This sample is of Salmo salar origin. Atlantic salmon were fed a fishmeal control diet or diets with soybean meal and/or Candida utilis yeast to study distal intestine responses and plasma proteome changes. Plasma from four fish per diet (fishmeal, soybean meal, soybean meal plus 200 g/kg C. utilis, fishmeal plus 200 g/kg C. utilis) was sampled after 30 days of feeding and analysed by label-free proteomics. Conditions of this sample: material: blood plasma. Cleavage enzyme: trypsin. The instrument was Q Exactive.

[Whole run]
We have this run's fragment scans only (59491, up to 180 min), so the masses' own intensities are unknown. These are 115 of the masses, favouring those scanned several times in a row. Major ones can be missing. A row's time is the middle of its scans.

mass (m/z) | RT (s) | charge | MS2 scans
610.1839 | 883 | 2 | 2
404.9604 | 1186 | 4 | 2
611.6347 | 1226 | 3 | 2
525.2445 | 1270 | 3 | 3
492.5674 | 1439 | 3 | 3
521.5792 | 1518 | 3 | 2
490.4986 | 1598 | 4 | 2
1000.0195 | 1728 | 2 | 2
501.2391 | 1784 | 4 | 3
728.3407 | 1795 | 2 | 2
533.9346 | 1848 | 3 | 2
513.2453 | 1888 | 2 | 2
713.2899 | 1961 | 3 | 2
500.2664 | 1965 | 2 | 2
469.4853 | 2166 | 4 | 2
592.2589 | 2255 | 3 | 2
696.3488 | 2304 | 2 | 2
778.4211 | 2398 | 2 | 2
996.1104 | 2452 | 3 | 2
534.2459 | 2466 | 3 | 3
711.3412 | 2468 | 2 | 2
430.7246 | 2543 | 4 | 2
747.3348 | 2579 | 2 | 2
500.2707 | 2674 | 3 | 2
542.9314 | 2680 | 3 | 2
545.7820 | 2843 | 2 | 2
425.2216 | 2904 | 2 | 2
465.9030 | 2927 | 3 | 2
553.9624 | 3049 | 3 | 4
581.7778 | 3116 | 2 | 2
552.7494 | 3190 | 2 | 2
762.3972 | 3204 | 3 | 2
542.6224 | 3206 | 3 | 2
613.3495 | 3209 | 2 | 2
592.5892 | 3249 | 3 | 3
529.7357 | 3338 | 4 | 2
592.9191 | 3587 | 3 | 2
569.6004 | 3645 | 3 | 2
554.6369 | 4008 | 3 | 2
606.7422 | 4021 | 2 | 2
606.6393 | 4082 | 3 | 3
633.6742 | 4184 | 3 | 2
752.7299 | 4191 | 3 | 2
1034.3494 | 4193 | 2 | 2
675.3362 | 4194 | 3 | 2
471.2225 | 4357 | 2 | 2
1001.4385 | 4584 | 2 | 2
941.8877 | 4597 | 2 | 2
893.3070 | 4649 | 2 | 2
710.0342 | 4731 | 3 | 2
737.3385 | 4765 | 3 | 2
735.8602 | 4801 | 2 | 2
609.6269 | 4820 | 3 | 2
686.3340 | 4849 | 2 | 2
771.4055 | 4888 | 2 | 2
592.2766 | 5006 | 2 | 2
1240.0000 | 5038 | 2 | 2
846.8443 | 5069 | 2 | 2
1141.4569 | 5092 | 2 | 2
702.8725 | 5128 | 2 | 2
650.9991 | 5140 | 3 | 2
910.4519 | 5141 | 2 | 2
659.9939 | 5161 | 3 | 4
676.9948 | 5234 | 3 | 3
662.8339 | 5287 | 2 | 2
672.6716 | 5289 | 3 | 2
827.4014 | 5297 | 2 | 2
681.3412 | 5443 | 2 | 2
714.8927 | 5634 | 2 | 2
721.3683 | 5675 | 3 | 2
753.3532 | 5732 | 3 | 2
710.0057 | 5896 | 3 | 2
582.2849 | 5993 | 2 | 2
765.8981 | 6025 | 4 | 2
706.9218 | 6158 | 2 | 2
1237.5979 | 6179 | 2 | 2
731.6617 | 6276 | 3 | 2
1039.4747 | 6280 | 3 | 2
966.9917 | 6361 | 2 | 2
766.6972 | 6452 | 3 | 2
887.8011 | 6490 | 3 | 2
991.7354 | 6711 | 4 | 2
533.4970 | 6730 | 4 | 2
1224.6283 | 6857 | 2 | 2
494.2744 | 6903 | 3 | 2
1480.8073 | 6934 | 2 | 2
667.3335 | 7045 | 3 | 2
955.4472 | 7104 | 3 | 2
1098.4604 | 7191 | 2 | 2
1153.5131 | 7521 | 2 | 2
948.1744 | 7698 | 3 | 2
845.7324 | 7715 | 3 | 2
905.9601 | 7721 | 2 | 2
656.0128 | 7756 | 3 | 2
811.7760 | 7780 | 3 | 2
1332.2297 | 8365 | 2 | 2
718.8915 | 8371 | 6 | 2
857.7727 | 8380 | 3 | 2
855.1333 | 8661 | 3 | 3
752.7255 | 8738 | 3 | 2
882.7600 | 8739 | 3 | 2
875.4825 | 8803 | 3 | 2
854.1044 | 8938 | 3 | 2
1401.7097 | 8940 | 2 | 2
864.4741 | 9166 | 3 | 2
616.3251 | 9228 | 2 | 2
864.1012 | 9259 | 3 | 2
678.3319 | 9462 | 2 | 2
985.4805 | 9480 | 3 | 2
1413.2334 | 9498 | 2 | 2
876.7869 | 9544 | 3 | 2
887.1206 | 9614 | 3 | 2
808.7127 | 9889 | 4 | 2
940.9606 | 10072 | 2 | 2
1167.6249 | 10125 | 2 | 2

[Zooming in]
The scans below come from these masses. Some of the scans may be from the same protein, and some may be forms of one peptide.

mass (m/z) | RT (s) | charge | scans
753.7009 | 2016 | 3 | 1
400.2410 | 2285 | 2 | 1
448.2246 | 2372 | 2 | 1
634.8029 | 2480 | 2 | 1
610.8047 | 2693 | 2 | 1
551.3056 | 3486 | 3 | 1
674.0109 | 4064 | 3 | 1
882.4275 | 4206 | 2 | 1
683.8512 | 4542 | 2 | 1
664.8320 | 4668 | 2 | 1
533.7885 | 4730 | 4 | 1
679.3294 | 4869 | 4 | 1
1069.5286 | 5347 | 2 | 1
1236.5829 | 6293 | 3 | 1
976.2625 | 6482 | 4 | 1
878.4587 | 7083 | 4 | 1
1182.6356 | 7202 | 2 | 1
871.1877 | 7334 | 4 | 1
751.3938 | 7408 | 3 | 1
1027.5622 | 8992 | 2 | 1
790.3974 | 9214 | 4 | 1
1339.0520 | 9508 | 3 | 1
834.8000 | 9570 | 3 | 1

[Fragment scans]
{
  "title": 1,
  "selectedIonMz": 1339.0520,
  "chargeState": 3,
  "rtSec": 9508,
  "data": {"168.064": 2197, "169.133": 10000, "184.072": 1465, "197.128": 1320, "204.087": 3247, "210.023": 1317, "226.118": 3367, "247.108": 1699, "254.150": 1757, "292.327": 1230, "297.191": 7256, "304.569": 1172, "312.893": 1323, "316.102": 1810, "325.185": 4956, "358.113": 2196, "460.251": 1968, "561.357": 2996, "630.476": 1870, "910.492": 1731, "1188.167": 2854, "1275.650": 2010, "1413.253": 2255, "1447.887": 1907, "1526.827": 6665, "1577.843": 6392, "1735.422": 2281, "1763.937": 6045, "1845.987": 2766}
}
Explained peaks: y5 561.357, y21²⁺ 1188.167, y28²⁺ 1577.843, y31²⁺ +TTI 1735.422, y32²⁺ +G 1763.937, b3 +AGP 226.118, b4 +V 325.185, a4 297.191, int. GPV 254.150
Rank 1: AGPVYGTTITTQ[Deamidated]SFTIFPFRPEAVIESSLIIDSTILK selected as M+1 - 0.60; else other - 0.40
Source protein: Apolipoprotein B-100 isoform X1 (apobb.1, A0A1S3M8X5), if the peptide is right

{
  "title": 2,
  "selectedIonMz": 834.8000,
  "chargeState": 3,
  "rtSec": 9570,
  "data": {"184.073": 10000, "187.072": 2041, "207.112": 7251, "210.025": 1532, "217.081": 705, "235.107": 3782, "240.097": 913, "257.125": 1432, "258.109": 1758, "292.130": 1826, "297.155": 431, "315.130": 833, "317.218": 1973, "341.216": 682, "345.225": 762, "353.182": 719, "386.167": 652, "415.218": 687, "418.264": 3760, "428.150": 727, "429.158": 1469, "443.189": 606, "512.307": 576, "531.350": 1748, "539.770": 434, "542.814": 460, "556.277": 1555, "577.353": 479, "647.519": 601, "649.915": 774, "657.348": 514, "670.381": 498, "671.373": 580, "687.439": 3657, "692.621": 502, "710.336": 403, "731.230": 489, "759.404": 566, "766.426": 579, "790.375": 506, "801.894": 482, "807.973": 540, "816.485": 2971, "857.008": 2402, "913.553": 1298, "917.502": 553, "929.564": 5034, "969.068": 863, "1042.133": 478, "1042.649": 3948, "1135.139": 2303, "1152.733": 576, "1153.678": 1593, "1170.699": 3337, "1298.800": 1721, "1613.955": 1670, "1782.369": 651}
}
Explained peaks: y3 +GLK 317.218, y4 +T 418.264, y5 +I 531.350, y7 +GV 687.439, y8 +E 816.485, y9 +I 929.564, y10 +I 1042.649, y11 +Q 1170.699, y12 +K 1298.800, y12²⁺ 649.915, y15 +SEV 1613.955, y16²⁺ +V 857.008, y17²⁺ +I 913.553, b2 +YA 235.107, b3 +G 292.130, b7 790.375, y11-NH3 1153.678, y11-NH3²⁺ 577.353, y18-NH3²⁺ 969.068, a2 207.112, int. GE 187.072, int. SE 217.081, int. EQ-H2O 240.097, int. QQ 257.125, int. EQ 258.109, int. GEQ 315.130, int. QIV 341.216, int. EQQ 386.167, int. VSEV 415.218, int. GEQQ 443.189
Rank 1: YAGEQQIVSEVKQIIEGVITGLK - 0.99
Source protein: Apolipoprotein B-100 isoform X1 (apobb.1, A0A1S3M8X5)

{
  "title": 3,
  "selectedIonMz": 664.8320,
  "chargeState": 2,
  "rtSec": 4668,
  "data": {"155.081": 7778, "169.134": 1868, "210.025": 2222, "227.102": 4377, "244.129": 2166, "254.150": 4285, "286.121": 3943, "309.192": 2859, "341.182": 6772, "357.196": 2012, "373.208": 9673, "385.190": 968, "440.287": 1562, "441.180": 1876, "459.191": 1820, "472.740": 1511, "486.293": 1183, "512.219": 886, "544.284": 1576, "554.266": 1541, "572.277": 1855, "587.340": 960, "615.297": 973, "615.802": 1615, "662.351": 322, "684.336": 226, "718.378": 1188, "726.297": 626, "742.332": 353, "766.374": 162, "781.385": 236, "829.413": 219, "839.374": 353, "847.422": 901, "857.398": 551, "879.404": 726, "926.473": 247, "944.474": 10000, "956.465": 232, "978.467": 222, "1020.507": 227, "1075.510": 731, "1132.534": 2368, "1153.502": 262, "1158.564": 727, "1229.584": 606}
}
Explained peaks: y3 +PEK 373.208, y4 +L 486.293, y5 +T 587.340, y6 +M 718.378, y7 +E 847.422, y8 +P 944.474, y8²⁺ 472.740, y9 +M 1075.510, y10 +G 1132.534, y11 +P 1229.584, y11²⁺ 615.297, b3 +VPG 254.150, b4 +M 385.190, b7 +PEM 742.332, b9 +TL 956.465, y7-H2O 829.413, y8-H2O 926.473, a2 169.134, a4 357.196, int. PG 155.081, int. PE 227.102, int. PGM 286.121, int. PEMT 459.191, int. PGMPE 512.219, int. PEMTL 572.277
Rank 1: VPGMPEMTLPEK - 0.99
Source protein: Apolipoprotein B-100 isoform X1 (apobb.1, A0A1S3M8X5)

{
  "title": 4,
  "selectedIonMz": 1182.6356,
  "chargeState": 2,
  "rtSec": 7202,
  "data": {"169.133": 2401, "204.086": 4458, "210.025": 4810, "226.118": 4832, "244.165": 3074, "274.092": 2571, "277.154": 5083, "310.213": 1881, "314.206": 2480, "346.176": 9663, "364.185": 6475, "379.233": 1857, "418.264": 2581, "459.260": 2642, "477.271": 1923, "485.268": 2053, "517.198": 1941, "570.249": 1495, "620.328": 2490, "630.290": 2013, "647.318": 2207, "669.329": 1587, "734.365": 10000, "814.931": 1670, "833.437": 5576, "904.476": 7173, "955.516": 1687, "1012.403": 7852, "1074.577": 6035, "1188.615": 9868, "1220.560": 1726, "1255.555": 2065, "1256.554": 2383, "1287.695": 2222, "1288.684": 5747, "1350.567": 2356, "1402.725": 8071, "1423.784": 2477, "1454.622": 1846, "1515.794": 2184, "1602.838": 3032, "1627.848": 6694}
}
Explained peaks: y4 418.264, y6 +SD 620.328, y7 +N 734.365, y8 +V 833.437, y9 +A 904.476, y11 +GL 1074.577, y12 +N 1188.615, y13 +V 1287.695, y14 +D 1402.725, y15 +L 1515.794, y16 +S 1602.838, b2 +IY 277.154, b3 +S 364.185, b4 +L 477.271, b3-H2O 346.176, b4-H2O 459.260, int. SLL 314.206
Rank 1: IYSLLTASLDVNGLAVNSDATVK - 0.99
Source protein: Apolipoprotein B-100 isoform X1 (apobb.1, A0A1S3M8X5)

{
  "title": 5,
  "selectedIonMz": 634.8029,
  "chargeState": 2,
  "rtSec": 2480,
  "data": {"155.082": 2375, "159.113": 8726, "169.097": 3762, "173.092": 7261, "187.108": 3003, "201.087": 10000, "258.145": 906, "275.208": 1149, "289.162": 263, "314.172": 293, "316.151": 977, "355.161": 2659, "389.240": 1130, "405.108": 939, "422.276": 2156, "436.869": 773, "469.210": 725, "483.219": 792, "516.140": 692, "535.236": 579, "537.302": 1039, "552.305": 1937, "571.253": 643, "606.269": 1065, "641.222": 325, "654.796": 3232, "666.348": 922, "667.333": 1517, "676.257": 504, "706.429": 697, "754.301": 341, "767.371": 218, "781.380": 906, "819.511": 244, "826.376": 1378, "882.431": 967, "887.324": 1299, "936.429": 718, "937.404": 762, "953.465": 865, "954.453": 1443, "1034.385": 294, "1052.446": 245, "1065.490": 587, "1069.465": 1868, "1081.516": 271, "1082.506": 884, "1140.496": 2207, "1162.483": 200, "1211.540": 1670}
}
Explained peaks: y3 +LEK 389.240, y4 +Y 552.305, y5 +N[Deamidated] 667.333, y6 +N 781.380, y7 +T 882.431, y8 +A 953.465, y9 +E 1082.506, b2 +SV 187.108, b3 +E 316.151, y2-H2O 258.145, y8-NH3 936.429, y9-NH3 1065.490, b2-H2O 169.097, a2 159.113
Rank 1: SVEATNN[Deamidated]YLEK - 0.60; else SVEATN[Deamidated]NYLEK - 0.40
Source protein: Apolipoprotein B-100 isoform X1 (apobb.1, A0A1S3M8X5)

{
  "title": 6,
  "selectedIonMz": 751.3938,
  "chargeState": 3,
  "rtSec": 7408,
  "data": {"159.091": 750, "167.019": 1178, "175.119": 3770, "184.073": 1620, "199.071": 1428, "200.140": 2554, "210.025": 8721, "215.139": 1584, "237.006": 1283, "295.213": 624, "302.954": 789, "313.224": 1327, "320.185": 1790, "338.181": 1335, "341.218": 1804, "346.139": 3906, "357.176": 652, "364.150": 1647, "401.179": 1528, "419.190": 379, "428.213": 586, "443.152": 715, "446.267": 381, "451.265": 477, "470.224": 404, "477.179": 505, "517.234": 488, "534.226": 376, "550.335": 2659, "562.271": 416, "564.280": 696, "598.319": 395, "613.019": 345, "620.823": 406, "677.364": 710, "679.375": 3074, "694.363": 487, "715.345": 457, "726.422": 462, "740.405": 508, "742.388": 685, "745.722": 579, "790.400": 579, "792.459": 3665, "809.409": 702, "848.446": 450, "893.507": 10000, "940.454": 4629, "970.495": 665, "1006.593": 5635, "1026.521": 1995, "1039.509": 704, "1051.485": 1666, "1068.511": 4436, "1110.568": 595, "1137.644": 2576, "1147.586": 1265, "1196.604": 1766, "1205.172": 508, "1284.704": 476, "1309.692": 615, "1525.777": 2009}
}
Explained peaks: y1 +R 175.119, y7 940.454, y8 +Q 1068.511, y9 +K 1196.604, y10 +L 1309.692, y12 +SE 1525.777, y14²⁺ +AV 848.446, y17²⁺ +IEN 1026.521, b2 +AK 200.140, b3 +I 313.224, b7 726.422, y4-NH3 534.226, y8-NH3 1051.485, b3-H2O 295.213, int. IEN 357.176, int. IENA 428.213
Rank 1: AKIENAVSELKQFIENFDR selected as M+1 - 0.50; else AKLENAVSELKQFIENFDR selected as M+1 - 0.50
Source protein: Apolipoprotein B-100 isoform X1 (apobb.1, A0A1S3M8X5)

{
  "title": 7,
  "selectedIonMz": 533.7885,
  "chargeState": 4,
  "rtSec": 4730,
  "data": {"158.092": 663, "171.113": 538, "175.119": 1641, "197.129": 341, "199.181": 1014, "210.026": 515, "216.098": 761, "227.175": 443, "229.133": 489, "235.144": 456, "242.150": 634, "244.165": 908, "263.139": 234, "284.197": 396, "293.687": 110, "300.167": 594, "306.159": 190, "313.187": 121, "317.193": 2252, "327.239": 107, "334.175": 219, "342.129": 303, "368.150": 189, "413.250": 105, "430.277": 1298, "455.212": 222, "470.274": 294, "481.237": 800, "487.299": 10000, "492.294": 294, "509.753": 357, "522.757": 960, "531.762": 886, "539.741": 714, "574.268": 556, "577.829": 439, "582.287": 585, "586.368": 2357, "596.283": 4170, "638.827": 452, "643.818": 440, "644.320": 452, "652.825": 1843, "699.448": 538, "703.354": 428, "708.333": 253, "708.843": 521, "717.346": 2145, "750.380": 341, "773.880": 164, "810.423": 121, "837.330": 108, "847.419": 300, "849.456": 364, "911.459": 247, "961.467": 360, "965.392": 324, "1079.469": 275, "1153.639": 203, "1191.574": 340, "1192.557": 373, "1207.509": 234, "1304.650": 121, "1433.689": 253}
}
Explained peaks: y1 +R 175.119, y3 +AA 317.193, y4 +L 430.277, y5 +G 487.299, y6 +V 586.368, y6²⁺ 293.687, y7 +I 699.448, b2 +LL 227.175, b3 +G 284.197, b5 +AH 492.294, b8 +MSH 847.419, b9 +N 961.467, b9²⁺ 481.237, b10²⁺ +T 531.762, b11²⁺ +E 596.283, b12 +L 1304.650, b12²⁺ 652.825, b13 +E 1433.689, b13²⁺ 717.346, y1-NH3 158.092, y2-NH3 229.133, y3-NH3 300.167, y4-NH3 413.250, y5-NH3 470.274, y11-NH3²⁺ 577.829, b10-H2O²⁺ 522.757, b12-H2O²⁺ 643.818, a2 199.181, int. LG 171.113, int. NT 216.098, int. LGA 242.150, int. GLAA 313.187, b12-H2O²⁺ isotope 644.320
Rank 1: LLGAHMSHNTELEIVGLAAR - 0.99
Source protein: Apolipoprotein B-100 isoform X1 (apobb.1, A0A1S3M8X5)

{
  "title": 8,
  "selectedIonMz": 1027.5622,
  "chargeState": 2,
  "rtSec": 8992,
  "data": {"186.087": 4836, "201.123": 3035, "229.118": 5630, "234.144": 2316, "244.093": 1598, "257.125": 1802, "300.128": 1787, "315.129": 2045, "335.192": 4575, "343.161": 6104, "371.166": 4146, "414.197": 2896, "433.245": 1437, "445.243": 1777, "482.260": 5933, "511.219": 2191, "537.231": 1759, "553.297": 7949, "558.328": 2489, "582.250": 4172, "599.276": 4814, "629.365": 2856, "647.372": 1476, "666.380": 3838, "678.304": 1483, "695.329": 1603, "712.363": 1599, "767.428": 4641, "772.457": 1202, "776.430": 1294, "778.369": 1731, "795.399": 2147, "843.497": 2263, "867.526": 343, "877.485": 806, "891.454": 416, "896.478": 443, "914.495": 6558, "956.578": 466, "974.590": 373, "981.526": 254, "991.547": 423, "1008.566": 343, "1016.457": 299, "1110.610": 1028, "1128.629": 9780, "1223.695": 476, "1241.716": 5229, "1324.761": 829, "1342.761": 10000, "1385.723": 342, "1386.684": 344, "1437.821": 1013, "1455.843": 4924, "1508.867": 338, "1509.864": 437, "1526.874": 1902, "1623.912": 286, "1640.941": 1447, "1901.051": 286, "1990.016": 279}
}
Explained peaks: y2 +SK 234.144, y3 +T 335.192, y4 +F 482.260, y5 +A 553.297, y6 +L 666.380, y7 +T 767.428, y8 +F 914.495, y10 +TL 1128.629, y11 +I 1241.716, y12 +T 1342.761, y13 +L 1455.843, y14 +A 1526.874, b2 +VE 229.118, b3 +N 343.161, b4 +A 414.197, b6 +NA 599.276, b7 +L 712.363, y8-H2O 896.478, y10-H2O 1110.610, y11-H2O 1223.695, y12-H2O 1324.761, y13-H2O 1437.821, y14-H2O 1508.867, y14-NH3 1509.864, b5-NH3 511.219, b6-NH3 582.250, b7-NH3 695.329, b8-H2O 795.399, a2 201.123, int. NA 186.087, int. EN 244.093, int. ANA 257.125, int. NAN 300.128, int. ENA 315.129, int. NANA 371.166, int. FTLA 433.245
Rank 1: VENANALTITLFTLAFTSK - 0.99
Source protein: Apolipoprotein B-100 isoform X1 (apobb.1, A0A1S3M8X5)

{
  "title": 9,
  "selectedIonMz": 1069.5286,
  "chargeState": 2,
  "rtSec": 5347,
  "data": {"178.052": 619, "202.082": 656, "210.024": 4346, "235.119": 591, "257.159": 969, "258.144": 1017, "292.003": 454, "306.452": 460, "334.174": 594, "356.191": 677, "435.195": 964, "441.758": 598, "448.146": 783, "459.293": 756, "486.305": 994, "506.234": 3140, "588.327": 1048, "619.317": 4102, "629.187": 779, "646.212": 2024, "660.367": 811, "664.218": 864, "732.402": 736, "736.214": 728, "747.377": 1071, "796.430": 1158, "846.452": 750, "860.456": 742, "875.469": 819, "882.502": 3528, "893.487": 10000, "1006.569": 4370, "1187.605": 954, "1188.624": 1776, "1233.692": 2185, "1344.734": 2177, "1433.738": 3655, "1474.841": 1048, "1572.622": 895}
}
Explained peaks: y4 459.293, y5 +E 588.327, y7 +HA 796.430, y8 +P 893.487, y9 +L 1006.569, y11 +NI 1233.692, y13 +IQ 1474.841, b4 448.146, b6 +SE 664.218, y2-H2O 257.159, y2-NH3 258.144, y8-H2O 875.469, y12-NH3 1344.734, b6-H2O 646.212, int. NS 202.082, int. PH 235.119, int. IQN 356.191, int. PHAE 435.195, int. PHAEA 506.234, int. PHAEAI 619.317
Rank 1: SDMNSEIQNILPHAEAIQK - 0.90
Source protein: Apolipoprotein B-100 isoform X1 (apobb.1, A0A1S3M8X5)

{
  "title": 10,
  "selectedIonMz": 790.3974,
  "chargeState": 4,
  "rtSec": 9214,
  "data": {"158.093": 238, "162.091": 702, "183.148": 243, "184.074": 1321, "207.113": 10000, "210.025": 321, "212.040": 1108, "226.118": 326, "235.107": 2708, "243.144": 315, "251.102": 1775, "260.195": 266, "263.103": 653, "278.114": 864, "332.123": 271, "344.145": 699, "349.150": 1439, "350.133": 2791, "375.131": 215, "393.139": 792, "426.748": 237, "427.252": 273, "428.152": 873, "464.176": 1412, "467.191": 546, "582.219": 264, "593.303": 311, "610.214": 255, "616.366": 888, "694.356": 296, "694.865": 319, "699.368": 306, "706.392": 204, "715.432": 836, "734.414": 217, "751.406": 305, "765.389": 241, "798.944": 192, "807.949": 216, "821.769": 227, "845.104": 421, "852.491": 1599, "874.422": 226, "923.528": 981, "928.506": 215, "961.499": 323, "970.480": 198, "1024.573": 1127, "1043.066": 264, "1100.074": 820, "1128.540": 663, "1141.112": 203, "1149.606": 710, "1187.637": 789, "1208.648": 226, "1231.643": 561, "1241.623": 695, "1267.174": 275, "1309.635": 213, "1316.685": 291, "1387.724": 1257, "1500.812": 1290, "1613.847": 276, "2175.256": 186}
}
Explained peaks: y2 +IK 260.195, y5 +NEL 616.366, y6 +V 715.432, y7 +H 852.491, y7²⁺ 426.748, y8 +A 923.528, y9 +T 1024.573, y10 +Y 1187.637, y11 +E 1316.685, y12 +A 1387.724, y12²⁺ 694.356, y13 +I 1500.812, y16²⁺ +NKI 928.506, y19²⁺ +DEV 1100.074, y20²⁺ +V 1149.606, b2 +SF 235.107, b3 +D 350.133, y20-NH3²⁺ 1141.112, b3-H2O 332.123, b5-NH3 610.214, a2 207.113, int. NK 243.144, int. FD 263.103, int. YN 278.114, int. VDE 344.145, int. YNA 349.150, int. DYN 393.139, int. IIAE 427.252, int. DYNA 464.176
Rank 1: SFDYNAYVDEVNKIIAEYTAHVNELIK - 0.99
Source protein: Apolipoprotein B-100 isoform X1 (apobb.1, A0A1S3M8X5)

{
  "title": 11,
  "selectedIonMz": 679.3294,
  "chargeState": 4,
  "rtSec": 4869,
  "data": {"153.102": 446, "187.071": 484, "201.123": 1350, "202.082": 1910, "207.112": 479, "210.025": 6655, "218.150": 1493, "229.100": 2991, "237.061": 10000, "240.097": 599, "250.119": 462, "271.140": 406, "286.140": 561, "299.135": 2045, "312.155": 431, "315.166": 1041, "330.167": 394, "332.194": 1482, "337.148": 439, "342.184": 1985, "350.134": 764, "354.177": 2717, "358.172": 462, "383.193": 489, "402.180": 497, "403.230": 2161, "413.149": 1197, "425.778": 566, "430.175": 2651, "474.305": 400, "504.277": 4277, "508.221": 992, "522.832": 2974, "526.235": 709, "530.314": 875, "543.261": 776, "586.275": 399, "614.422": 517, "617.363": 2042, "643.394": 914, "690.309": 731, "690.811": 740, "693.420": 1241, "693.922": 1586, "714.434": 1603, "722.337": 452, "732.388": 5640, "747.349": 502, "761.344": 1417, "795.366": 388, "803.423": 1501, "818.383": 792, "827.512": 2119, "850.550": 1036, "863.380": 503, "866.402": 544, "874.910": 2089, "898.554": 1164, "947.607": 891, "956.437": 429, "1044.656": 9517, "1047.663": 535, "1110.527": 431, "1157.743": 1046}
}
Explained peaks: y2 +AK 218.150, y3 +N 332.194, y4 +A 403.230, y5 +T 504.277, y6 +L 617.363, y7 +D 732.388, y8 +A 803.423, b8 863.380, b13²⁺ 761.344, b15²⁺ +IN 874.910, b16²⁺ +Y 956.437, y2-NH3 201.123, y3-NH3 315.166, b10-H2O 1110.527, b15-NH3²⁺ 866.402, int. DLT-H2O 312.155, int. DLT 330.167, int. YGE 350.134, int. TANA 358.172, int. HTY 402.180
Rank 1: AAYGEEELKHTYEINYADLTANAK - 0.90
Source protein: Apolipoprotein B-100 isoform X1 (apobb.1, A0A1S3M8X5)

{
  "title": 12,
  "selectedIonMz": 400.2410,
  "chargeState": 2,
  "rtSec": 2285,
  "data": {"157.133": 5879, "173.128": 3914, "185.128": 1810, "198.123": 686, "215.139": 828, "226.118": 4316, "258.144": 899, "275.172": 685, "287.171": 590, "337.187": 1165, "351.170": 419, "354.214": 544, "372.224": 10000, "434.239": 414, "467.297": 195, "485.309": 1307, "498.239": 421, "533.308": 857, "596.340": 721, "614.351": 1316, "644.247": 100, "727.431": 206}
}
Explained peaks: y2 +QK 275.172, y3 +P 372.224, y4 +I 485.309, y5 +E 614.351, y6 +L 727.431, b2 +AL 185.128, y2-NH3 258.144, y3-H2O 354.214, y4-H2O 467.297, y5-H2O 596.340, a2 157.133, int. PQ-CO 198.123, int. PQ 226.118
Rank 1: ALEIPQK selected as M+1 - 0.99
Source protein: Apolipoprotein B-100 isoform X1 (apobb.1, A0A1S3M8X5)

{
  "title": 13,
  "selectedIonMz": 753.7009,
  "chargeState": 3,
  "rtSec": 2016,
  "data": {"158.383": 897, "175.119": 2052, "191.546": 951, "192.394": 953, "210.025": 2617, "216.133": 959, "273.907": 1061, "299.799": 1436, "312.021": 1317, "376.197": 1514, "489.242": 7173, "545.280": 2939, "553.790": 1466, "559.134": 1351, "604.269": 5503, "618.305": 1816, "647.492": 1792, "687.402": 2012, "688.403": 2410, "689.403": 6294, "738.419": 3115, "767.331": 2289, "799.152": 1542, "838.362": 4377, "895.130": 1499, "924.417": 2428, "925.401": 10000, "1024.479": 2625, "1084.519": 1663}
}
Explained peaks: y1 +R 175.119, y4 +NAE 489.242, y5 +N[Deamidated] 604.269, y6 +Y 767.331, y7 +A 838.362, y8 +S 925.401, y9 +V 1024.479, b2 +SK 216.133, b7²⁺ 376.197, b10²⁺ +LNQ 553.790, b11²⁺ +E 618.305, b10-NH3²⁺ 545.280
Rank 1: SKVNNHALNQEVSAYN[Deamidated]NAER - 0.95
Source protein: Apolipoprotein B-100 isoform X1 (apobb.1, A0A1S3M8X5)

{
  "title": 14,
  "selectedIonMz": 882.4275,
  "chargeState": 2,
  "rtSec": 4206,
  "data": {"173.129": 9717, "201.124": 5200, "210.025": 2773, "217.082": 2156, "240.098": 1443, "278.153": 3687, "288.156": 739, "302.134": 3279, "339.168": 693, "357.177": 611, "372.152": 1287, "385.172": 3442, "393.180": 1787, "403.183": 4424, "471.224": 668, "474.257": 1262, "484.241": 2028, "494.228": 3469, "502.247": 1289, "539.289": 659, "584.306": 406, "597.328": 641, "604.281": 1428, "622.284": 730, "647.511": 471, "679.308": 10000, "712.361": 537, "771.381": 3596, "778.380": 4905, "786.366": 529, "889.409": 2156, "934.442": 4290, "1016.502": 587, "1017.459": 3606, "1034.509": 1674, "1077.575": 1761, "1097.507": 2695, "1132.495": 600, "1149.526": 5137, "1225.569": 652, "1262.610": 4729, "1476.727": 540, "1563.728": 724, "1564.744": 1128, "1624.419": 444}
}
Explained peaks: y2 +MK 278.153, y3 +D 393.180, y4 +T 494.228, y5 +Q 622.284, y6 +G 679.308, y7 +V 778.380, y9 +QQ 1034.509, y10 +D 1149.526, y11 +L 1262.610, y13 +DV 1476.727, y14 +S 1563.728, b2 +TV 201.124, b3 +S 288.156, b4 +D 403.183, b5 +V 502.247, y5-H2O 604.281, y8-NH3 889.409, y9-H2O 1016.502, y9-NH3 1017.459, y10-NH3 1132.495, b4-H2O 385.172, b5-H2O 484.241, b6-H2O 597.328, b7-H2O 712.361, a2 173.129, a5 474.257, int. TD 217.082, int. VSD 302.134, int. LDQ 357.177, int. DQQ 372.152, y14 isotope 1564.744
Rank 1: TVSDVLDQQVGQTDMK - 0.99
Source protein: Apolipoprotein B-100 isoform X1 (apobb.1, A0A1S3M8X5)

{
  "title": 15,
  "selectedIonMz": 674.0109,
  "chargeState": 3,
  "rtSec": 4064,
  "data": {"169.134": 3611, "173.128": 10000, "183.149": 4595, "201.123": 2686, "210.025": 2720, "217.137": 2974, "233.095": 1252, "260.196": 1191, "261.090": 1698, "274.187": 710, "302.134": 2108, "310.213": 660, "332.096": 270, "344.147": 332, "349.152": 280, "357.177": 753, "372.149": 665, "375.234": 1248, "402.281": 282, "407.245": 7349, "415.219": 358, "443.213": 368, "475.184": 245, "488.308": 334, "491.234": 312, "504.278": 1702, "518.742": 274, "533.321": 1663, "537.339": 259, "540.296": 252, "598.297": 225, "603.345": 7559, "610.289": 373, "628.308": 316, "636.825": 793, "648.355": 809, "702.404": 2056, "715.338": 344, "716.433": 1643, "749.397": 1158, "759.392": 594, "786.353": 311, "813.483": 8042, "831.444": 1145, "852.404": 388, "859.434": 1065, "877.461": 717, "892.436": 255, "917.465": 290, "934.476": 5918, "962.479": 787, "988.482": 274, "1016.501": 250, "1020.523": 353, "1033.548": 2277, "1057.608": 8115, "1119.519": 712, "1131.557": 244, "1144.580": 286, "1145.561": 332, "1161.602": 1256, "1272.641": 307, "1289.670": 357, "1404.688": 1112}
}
Explained peaks: y2 +VR 274.187, y3 +K 402.281, y4 +M 533.321, y5 +D 648.355, y6 +T 749.397, y7 +Q 877.461, y8 +G 934.476, y9 +V 1033.548, y10 +Q 1161.602, y11 +Q 1289.670, y12 +D 1404.688, y13²⁺ +L 759.392, b2 +TV 201.123, y10-NH3 1144.580, y11-NH3 1272.641, y11-NH3²⁺ 636.825, a2 173.128, int. VSD 302.134, int. LDQ 357.177, int. DQQ 372.149, int. SDVL 415.219, int. DVLD 443.213
Rank 1: TVSDVLDQQVGQTDMKVR selected as M+1 - 0.99
Source protein: Apolipoprotein B-100 isoform X1 (apobb.1, A0A1S3M8X5)

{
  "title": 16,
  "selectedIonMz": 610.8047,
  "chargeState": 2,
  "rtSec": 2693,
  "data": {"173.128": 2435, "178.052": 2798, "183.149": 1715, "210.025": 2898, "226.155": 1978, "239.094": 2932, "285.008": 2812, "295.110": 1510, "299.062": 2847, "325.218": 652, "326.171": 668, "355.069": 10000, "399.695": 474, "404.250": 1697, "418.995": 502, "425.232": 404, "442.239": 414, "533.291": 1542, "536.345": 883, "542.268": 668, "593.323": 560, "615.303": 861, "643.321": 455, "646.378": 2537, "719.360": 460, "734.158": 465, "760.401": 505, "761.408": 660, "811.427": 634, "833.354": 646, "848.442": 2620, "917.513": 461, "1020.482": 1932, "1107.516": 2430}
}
Explained peaks: y4 404.250, y5 +E 533.291, y6 +L 646.378, y7 +N[Deamidated] 761.408, y8 +S 848.442, y10 +GD 1020.482, y11 +S 1107.516, a2 173.128
Rank 1: ISGDSN[Deamidated]LEGTVK - 0.99
Source protein: Apolipoprotein B-100 isoform X1 (apobb.1, A0A1S3M8X5)

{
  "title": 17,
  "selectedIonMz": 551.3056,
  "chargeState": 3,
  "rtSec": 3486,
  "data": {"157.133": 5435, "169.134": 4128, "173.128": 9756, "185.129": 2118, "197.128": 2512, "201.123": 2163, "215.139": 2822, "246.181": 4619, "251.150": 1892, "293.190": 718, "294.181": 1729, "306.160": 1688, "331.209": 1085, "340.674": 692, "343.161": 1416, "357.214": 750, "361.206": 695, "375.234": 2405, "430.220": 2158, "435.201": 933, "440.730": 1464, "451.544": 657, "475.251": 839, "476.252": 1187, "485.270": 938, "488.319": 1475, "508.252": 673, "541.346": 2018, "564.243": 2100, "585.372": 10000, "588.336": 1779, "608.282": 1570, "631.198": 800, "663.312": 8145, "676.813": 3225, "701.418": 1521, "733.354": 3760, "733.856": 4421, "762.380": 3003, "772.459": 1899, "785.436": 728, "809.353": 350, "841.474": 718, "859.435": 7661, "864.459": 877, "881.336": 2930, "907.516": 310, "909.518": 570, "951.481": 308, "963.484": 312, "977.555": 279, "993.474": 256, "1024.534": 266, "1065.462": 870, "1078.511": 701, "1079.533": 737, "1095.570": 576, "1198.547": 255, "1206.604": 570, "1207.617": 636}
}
Explained peaks: y2 +VK 246.181, y3 +D 361.206, y4 +N 475.251, y5 +L 588.336, y6 +I 701.418, y7 +A 772.459, y8 +H 909.518, y9 +D 1024.534, y10 +A 1095.570, b2 +TV 201.123, b8²⁺ 440.730, b9 +A 951.481, b9²⁺ 476.252, a2 173.128, int. LND 343.161, int. KDI 357.214
Rank 1: TVKDIADHAILNDVK - 0.99
Source protein: Apolipoprotein B-100 isoform X1 (apobb.1, A0A1S3M8X5)

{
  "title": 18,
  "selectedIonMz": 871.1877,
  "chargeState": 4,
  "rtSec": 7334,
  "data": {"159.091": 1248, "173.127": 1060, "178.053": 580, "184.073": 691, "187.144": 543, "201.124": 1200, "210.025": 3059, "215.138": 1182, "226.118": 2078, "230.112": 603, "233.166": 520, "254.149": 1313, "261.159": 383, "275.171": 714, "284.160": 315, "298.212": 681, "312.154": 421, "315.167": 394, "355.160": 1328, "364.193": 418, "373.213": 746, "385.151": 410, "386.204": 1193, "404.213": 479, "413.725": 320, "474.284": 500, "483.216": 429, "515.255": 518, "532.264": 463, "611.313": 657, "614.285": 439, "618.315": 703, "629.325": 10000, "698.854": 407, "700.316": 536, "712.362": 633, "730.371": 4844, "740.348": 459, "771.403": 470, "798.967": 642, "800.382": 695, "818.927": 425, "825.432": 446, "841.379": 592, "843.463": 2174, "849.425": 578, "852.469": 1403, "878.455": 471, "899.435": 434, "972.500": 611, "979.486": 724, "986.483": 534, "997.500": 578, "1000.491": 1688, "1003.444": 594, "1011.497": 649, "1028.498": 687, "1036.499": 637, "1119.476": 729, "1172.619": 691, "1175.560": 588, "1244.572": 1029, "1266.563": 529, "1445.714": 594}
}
Explained peaks: y2 +QK 275.171, y3 +E 404.213, y4 +Q 532.264, y5²⁺ +P 315.167, y6 +T 730.371, y7 +L 843.463, y10 +DTL 1172.619, y27³⁺ 1036.499, b4 373.213, b6 +QQ 629.325, b10 1028.498, b11 +F 1175.560, y3-H2O 386.204, y4-NH3 515.255, y6-H2O 712.362, y7-H2O 825.432, y7-NH3²⁺ 413.725, y15-H2O²⁺ 878.455, y17-H2O²⁺ 979.486, b3-H2O 254.149, b6-H2O 611.313, b12-H2O 1244.572, int. SI-CO 173.127, int. IT-CO 187.144, int. SI 201.124, int. IT 215.138, int. PQ 226.118, int. TQ 230.112, int. PQE 355.160, int. PQEQ 483.216
Rank 1: ASITQQLDNGFSLETTLDNKMDTLLTPQEQK selected as M+2 - 0.85; else other - 0.15
Source protein: Apolipoprotein B-100 isoform X1 (apobb.1, A0A1S3M8X5)

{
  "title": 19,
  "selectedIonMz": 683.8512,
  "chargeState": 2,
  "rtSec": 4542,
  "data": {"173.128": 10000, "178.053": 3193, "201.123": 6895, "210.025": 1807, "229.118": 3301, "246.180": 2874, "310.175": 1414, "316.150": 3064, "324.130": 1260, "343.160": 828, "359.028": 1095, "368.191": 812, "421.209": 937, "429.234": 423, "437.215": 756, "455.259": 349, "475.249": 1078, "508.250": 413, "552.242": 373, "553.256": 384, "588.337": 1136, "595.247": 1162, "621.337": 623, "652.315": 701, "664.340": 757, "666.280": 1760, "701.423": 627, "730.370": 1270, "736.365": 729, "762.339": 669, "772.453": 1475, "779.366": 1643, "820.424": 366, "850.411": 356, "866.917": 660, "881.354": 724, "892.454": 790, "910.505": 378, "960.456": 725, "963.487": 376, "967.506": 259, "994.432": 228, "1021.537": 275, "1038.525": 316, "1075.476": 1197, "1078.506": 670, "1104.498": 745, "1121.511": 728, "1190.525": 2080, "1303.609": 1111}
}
Explained peaks: y2 +VK 246.180, y4 +ND 475.249, y5 +L 588.337, y6 +I 701.423, y7 +A 772.453, y8²⁺ +H 455.259, b3 +[Carbamyl]-DIA 343.160, b5 +DH 595.247, b6 +A 666.280, b7 +I 779.366, b8 +L 892.454, b10 +ND 1121.511, b10-NH3 1104.498, int. ADH 324.130, int. IADH 437.215
Rank 1: [Carbamyl]-DIADHAILNDVK - 0.35; else other - 0.65
Source protein: Apolipoprotein B-100 isoform X1 (apobb.1, A0A1S3M8X5), if the peptide is right

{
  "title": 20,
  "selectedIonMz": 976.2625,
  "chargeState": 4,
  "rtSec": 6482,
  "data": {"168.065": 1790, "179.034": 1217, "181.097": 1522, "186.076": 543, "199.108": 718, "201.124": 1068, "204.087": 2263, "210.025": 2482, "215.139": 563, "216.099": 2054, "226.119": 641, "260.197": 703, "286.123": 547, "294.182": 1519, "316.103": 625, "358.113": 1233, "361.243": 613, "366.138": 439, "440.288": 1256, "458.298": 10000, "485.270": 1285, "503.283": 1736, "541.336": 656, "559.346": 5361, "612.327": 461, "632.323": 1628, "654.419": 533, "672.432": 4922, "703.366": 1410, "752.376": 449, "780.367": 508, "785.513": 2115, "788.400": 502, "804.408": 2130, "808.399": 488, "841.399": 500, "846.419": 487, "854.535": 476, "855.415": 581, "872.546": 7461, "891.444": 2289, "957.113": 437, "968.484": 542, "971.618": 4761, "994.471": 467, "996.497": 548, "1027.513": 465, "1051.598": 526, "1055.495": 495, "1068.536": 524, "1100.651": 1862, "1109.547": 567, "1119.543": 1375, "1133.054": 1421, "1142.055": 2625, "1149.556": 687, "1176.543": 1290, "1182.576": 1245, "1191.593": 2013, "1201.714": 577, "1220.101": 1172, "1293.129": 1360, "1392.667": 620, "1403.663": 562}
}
Explained peaks: y2 +LK 260.197, y3 +T 361.243, y4 +P 458.298, y5 +T 559.346, y6 +L 672.432, y7 +I 785.513, y8 +S 872.546, y9 +V 971.618, y10 +E 1100.651, y11 +T 1201.714, b5 503.283, b6 +E 632.323, b7 +A 703.366, b8 +T 804.408, b9 +S 891.444, b11 +PM 1119.543, b12 +G 1176.543, b15²⁺ +LN[Deamidated]V 752.376, b22²⁺ 1142.055, b23²⁺ +V 1191.593, b24²⁺ +G 1220.101, y4-H2O 440.288, y5-H2O 541.336, y6-H2O 654.419, y8-H2O 854.535, b5-H2O 485.270, b22-H2O²⁺ 1133.054, b23-H2O²⁺ 1182.576, b27-NH3²⁺ 1392.667, int. TP-H2O 181.097, int. TP 199.108, int. SI 201.124, int. LT 215.139, int. NT 216.099, int. PMG 286.123
Rank 1: SSSKIEATSPMGLN[Deamidated]VNLEHTGQVGFNTEVSILTPTLK selected as M+1 - 0.50; else SSSKIEATSPMGLNVN[Deamidated]LEHTGQVGFNTEVSILTPTLK selected as M+1 - 0.25; else SSSKIEATSPMGLNVNLEHTGQVGFNTEVSILTPTLK selected as M+2 - 0.10; else other - 0.15
Source protein: Apolipoprotein B-100 isoform X1 (apobb.1, A0A1S3M8X5)

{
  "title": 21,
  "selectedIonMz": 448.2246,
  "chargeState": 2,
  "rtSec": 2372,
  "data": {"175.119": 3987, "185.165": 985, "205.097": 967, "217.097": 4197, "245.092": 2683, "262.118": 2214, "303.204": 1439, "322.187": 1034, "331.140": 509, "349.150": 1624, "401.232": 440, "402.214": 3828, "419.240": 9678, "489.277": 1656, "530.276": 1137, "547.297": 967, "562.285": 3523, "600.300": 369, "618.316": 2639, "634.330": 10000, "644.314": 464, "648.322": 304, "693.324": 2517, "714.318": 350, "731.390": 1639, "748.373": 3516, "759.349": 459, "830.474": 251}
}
Explained peaks: y1 +R 175.119, y2 +F 322.187, y3 +P 419.240, y4 +Q 547.297, y5 +S 634.330, y6 +N 748.373, b2 +FN 262.118, b3 +S 349.150, y3-H2O 401.232, y3-NH3 402.214, y4-NH3 530.276, b2-NH3 245.092, b3-H2O 331.140
Rank 1: FNSQPFR - 0.99
Source protein: Apolipoprotein B-100 isoform X1 (apobb.1, A0A1S3M8X5)

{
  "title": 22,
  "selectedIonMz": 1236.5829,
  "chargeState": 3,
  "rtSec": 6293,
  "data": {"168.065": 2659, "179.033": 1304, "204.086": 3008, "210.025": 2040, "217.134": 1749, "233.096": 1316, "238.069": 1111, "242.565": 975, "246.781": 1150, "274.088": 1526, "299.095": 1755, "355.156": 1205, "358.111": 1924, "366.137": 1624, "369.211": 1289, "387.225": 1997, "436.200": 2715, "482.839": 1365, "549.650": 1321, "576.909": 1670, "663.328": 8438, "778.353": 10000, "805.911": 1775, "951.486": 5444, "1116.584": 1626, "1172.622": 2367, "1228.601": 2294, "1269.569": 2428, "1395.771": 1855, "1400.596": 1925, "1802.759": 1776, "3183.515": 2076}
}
Explained peaks: y4 436.200, y7 +GGI 663.328, y8 +N[Deamidated] 778.353, y12 1269.569, y13 +M 1400.596, y17 1802.759, b4 387.225, b11 1116.584, b4-H2O 369.211, int. TM 233.096
Rank 1: ATLTMNKDGLATSGTTTLQGPFTMENTFN[Deamidated]GGIDSSK - 0.60; else other - 0.40
Source protein: Apolipoprotein B-100 isoform X1 (apobb.1, A0A1S3M8X5), if the peptide is right

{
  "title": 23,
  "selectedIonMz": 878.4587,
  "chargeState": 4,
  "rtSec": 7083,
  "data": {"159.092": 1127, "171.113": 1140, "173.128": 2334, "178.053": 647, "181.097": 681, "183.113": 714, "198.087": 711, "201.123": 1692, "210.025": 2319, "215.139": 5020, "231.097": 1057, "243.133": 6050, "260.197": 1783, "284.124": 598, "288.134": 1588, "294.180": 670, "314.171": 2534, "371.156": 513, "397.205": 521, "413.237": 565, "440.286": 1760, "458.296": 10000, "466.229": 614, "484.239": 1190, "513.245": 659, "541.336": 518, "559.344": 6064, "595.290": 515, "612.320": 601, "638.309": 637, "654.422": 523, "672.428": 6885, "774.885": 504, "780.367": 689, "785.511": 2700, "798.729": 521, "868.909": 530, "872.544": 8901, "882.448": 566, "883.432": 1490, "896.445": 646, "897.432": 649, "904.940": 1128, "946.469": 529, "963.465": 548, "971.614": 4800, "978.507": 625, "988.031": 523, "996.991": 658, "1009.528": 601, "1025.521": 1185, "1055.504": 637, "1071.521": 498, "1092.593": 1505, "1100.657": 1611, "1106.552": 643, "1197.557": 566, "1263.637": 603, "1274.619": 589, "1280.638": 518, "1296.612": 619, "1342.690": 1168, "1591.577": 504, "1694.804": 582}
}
Explained peaks: y2 +LK 260.197, y4 +PT 458.296, y5 +T 559.344, y6 +L 672.428, y7 +I 785.511, y8 +S 872.544, y9 +V 971.614, y10 +E 1100.657, b2 +IE 243.133, b3 +A 314.171, y4-H2O 440.286, y5-H2O 541.336, y6-H2O 654.422, b4-H2O 397.205, b5-H2O 484.239, a2 215.139, int. GL 171.113, int. SI-CO 173.128, int. SI-H2O 183.113, int. SI 201.123, int. TE 231.097, int. LTPT 413.237, int. PMGLN 513.245, int. PMGLNV 612.320
Rank 1: IEATSPMGLNVNLEHTGQVGFNTEVSILTPTLK - 0.90
Source protein: Apolipoprotein B-100 isoform X1 (apobb.1, A0A1S3M8X5)

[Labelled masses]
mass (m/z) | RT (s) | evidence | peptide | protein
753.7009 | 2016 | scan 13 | SKVNNHALNQEVSAYN[Deamidated]NAER | apobb.1
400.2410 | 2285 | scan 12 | ALEIPQK selected as M+1 | apobb.1
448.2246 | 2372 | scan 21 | FNSQPFR | apobb.1
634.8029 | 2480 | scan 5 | SVEATNN[Deamidated]YLEK (site uncertain) | apobb.1
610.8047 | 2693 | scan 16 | ISGDSN[Deamidated]LEGTVK | apobb.1
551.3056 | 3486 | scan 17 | TVKDIADHAILNDVK | apobb.1
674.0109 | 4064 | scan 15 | TVSDVLDQQVGQTDMKVR selected as M+1 | apobb.1
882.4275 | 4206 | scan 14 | TVSDVLDQQVGQTDMK | apobb.1
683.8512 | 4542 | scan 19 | [Carbamyl]-DIADHAILNDVK (only a guess) | apobb.1, if the peptide is right
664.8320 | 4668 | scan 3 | VPGMPEMTLPEK | apobb.1
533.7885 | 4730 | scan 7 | LLGAHMSHNTELEIVGLAAR | apobb.1
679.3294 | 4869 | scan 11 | AAYGEEELKHTYEINYADLTANAK | apobb.1
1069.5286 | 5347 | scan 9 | SDMNSEIQNILPHAEAIQK | apobb.1
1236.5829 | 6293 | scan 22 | ATLTMNKDGLATSGTTTLQGPFTMENTFN[Deamidated]GGIDSSK (uncertain) | apobb.1, if the peptide is right
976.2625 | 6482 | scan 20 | SSSKIEATSPMGLN[Deamidated]VNLEHTGQVGFNTEVSILTPTLK selected as M+1 (uncertain) | apobb.1
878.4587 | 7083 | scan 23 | IEATSPMGLNVNLEHTGQVGFNTEVSILTPTLK | apobb.1
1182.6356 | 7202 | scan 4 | IYSLLTASLDVNGLAVNSDATVK | apobb.1
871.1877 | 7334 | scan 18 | ASITQQLDNGFSLETTLDNKMDTLLTPQEQK selected as M+2 | apobb.1
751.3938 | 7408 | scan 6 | AKIENAVSELKQFIENFDR selected as M+1 (I or L uncertain) | apobb.1
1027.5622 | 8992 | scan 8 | VENANALTITLFTLAFTSK | apobb.1
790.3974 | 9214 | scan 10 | SFDYNAYVDEVNKIIAEYTAHVNELIK | apobb.1
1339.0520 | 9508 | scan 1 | AGPVYGTTITTQ[Deamidated]SFTIFPFRPEAVIESSLIIDSTILK selected as M+1 (uncertain) | apobb.1, if the peptide is right
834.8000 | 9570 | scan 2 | YAGEQQIVSEVKQIIEGVITGLK | apobb.1

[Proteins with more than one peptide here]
- Scans 2, 3, 4, 5, 6, 7, 8, 9, 10, 11, 12, 13, 14, 15, 16, 17, 18, 20, 21 and 23: 20 peptides of Apolipoprotein B-100 isoform X1 (apobb.1, A0A1S3M8X5). These scans cover residues 1156-1192, 1198-1208, 1221-1232, 1408-1456, 1574-1596, 1657-1675, 1735-1758, 1765-1784, 1791-1797, 1854-1884, 1891-1910, 2132-2150, 2296-2329, 2362-2376 and 2427-2449 of its 3630 residues. Scans 1, 19 and 22 may belong here too.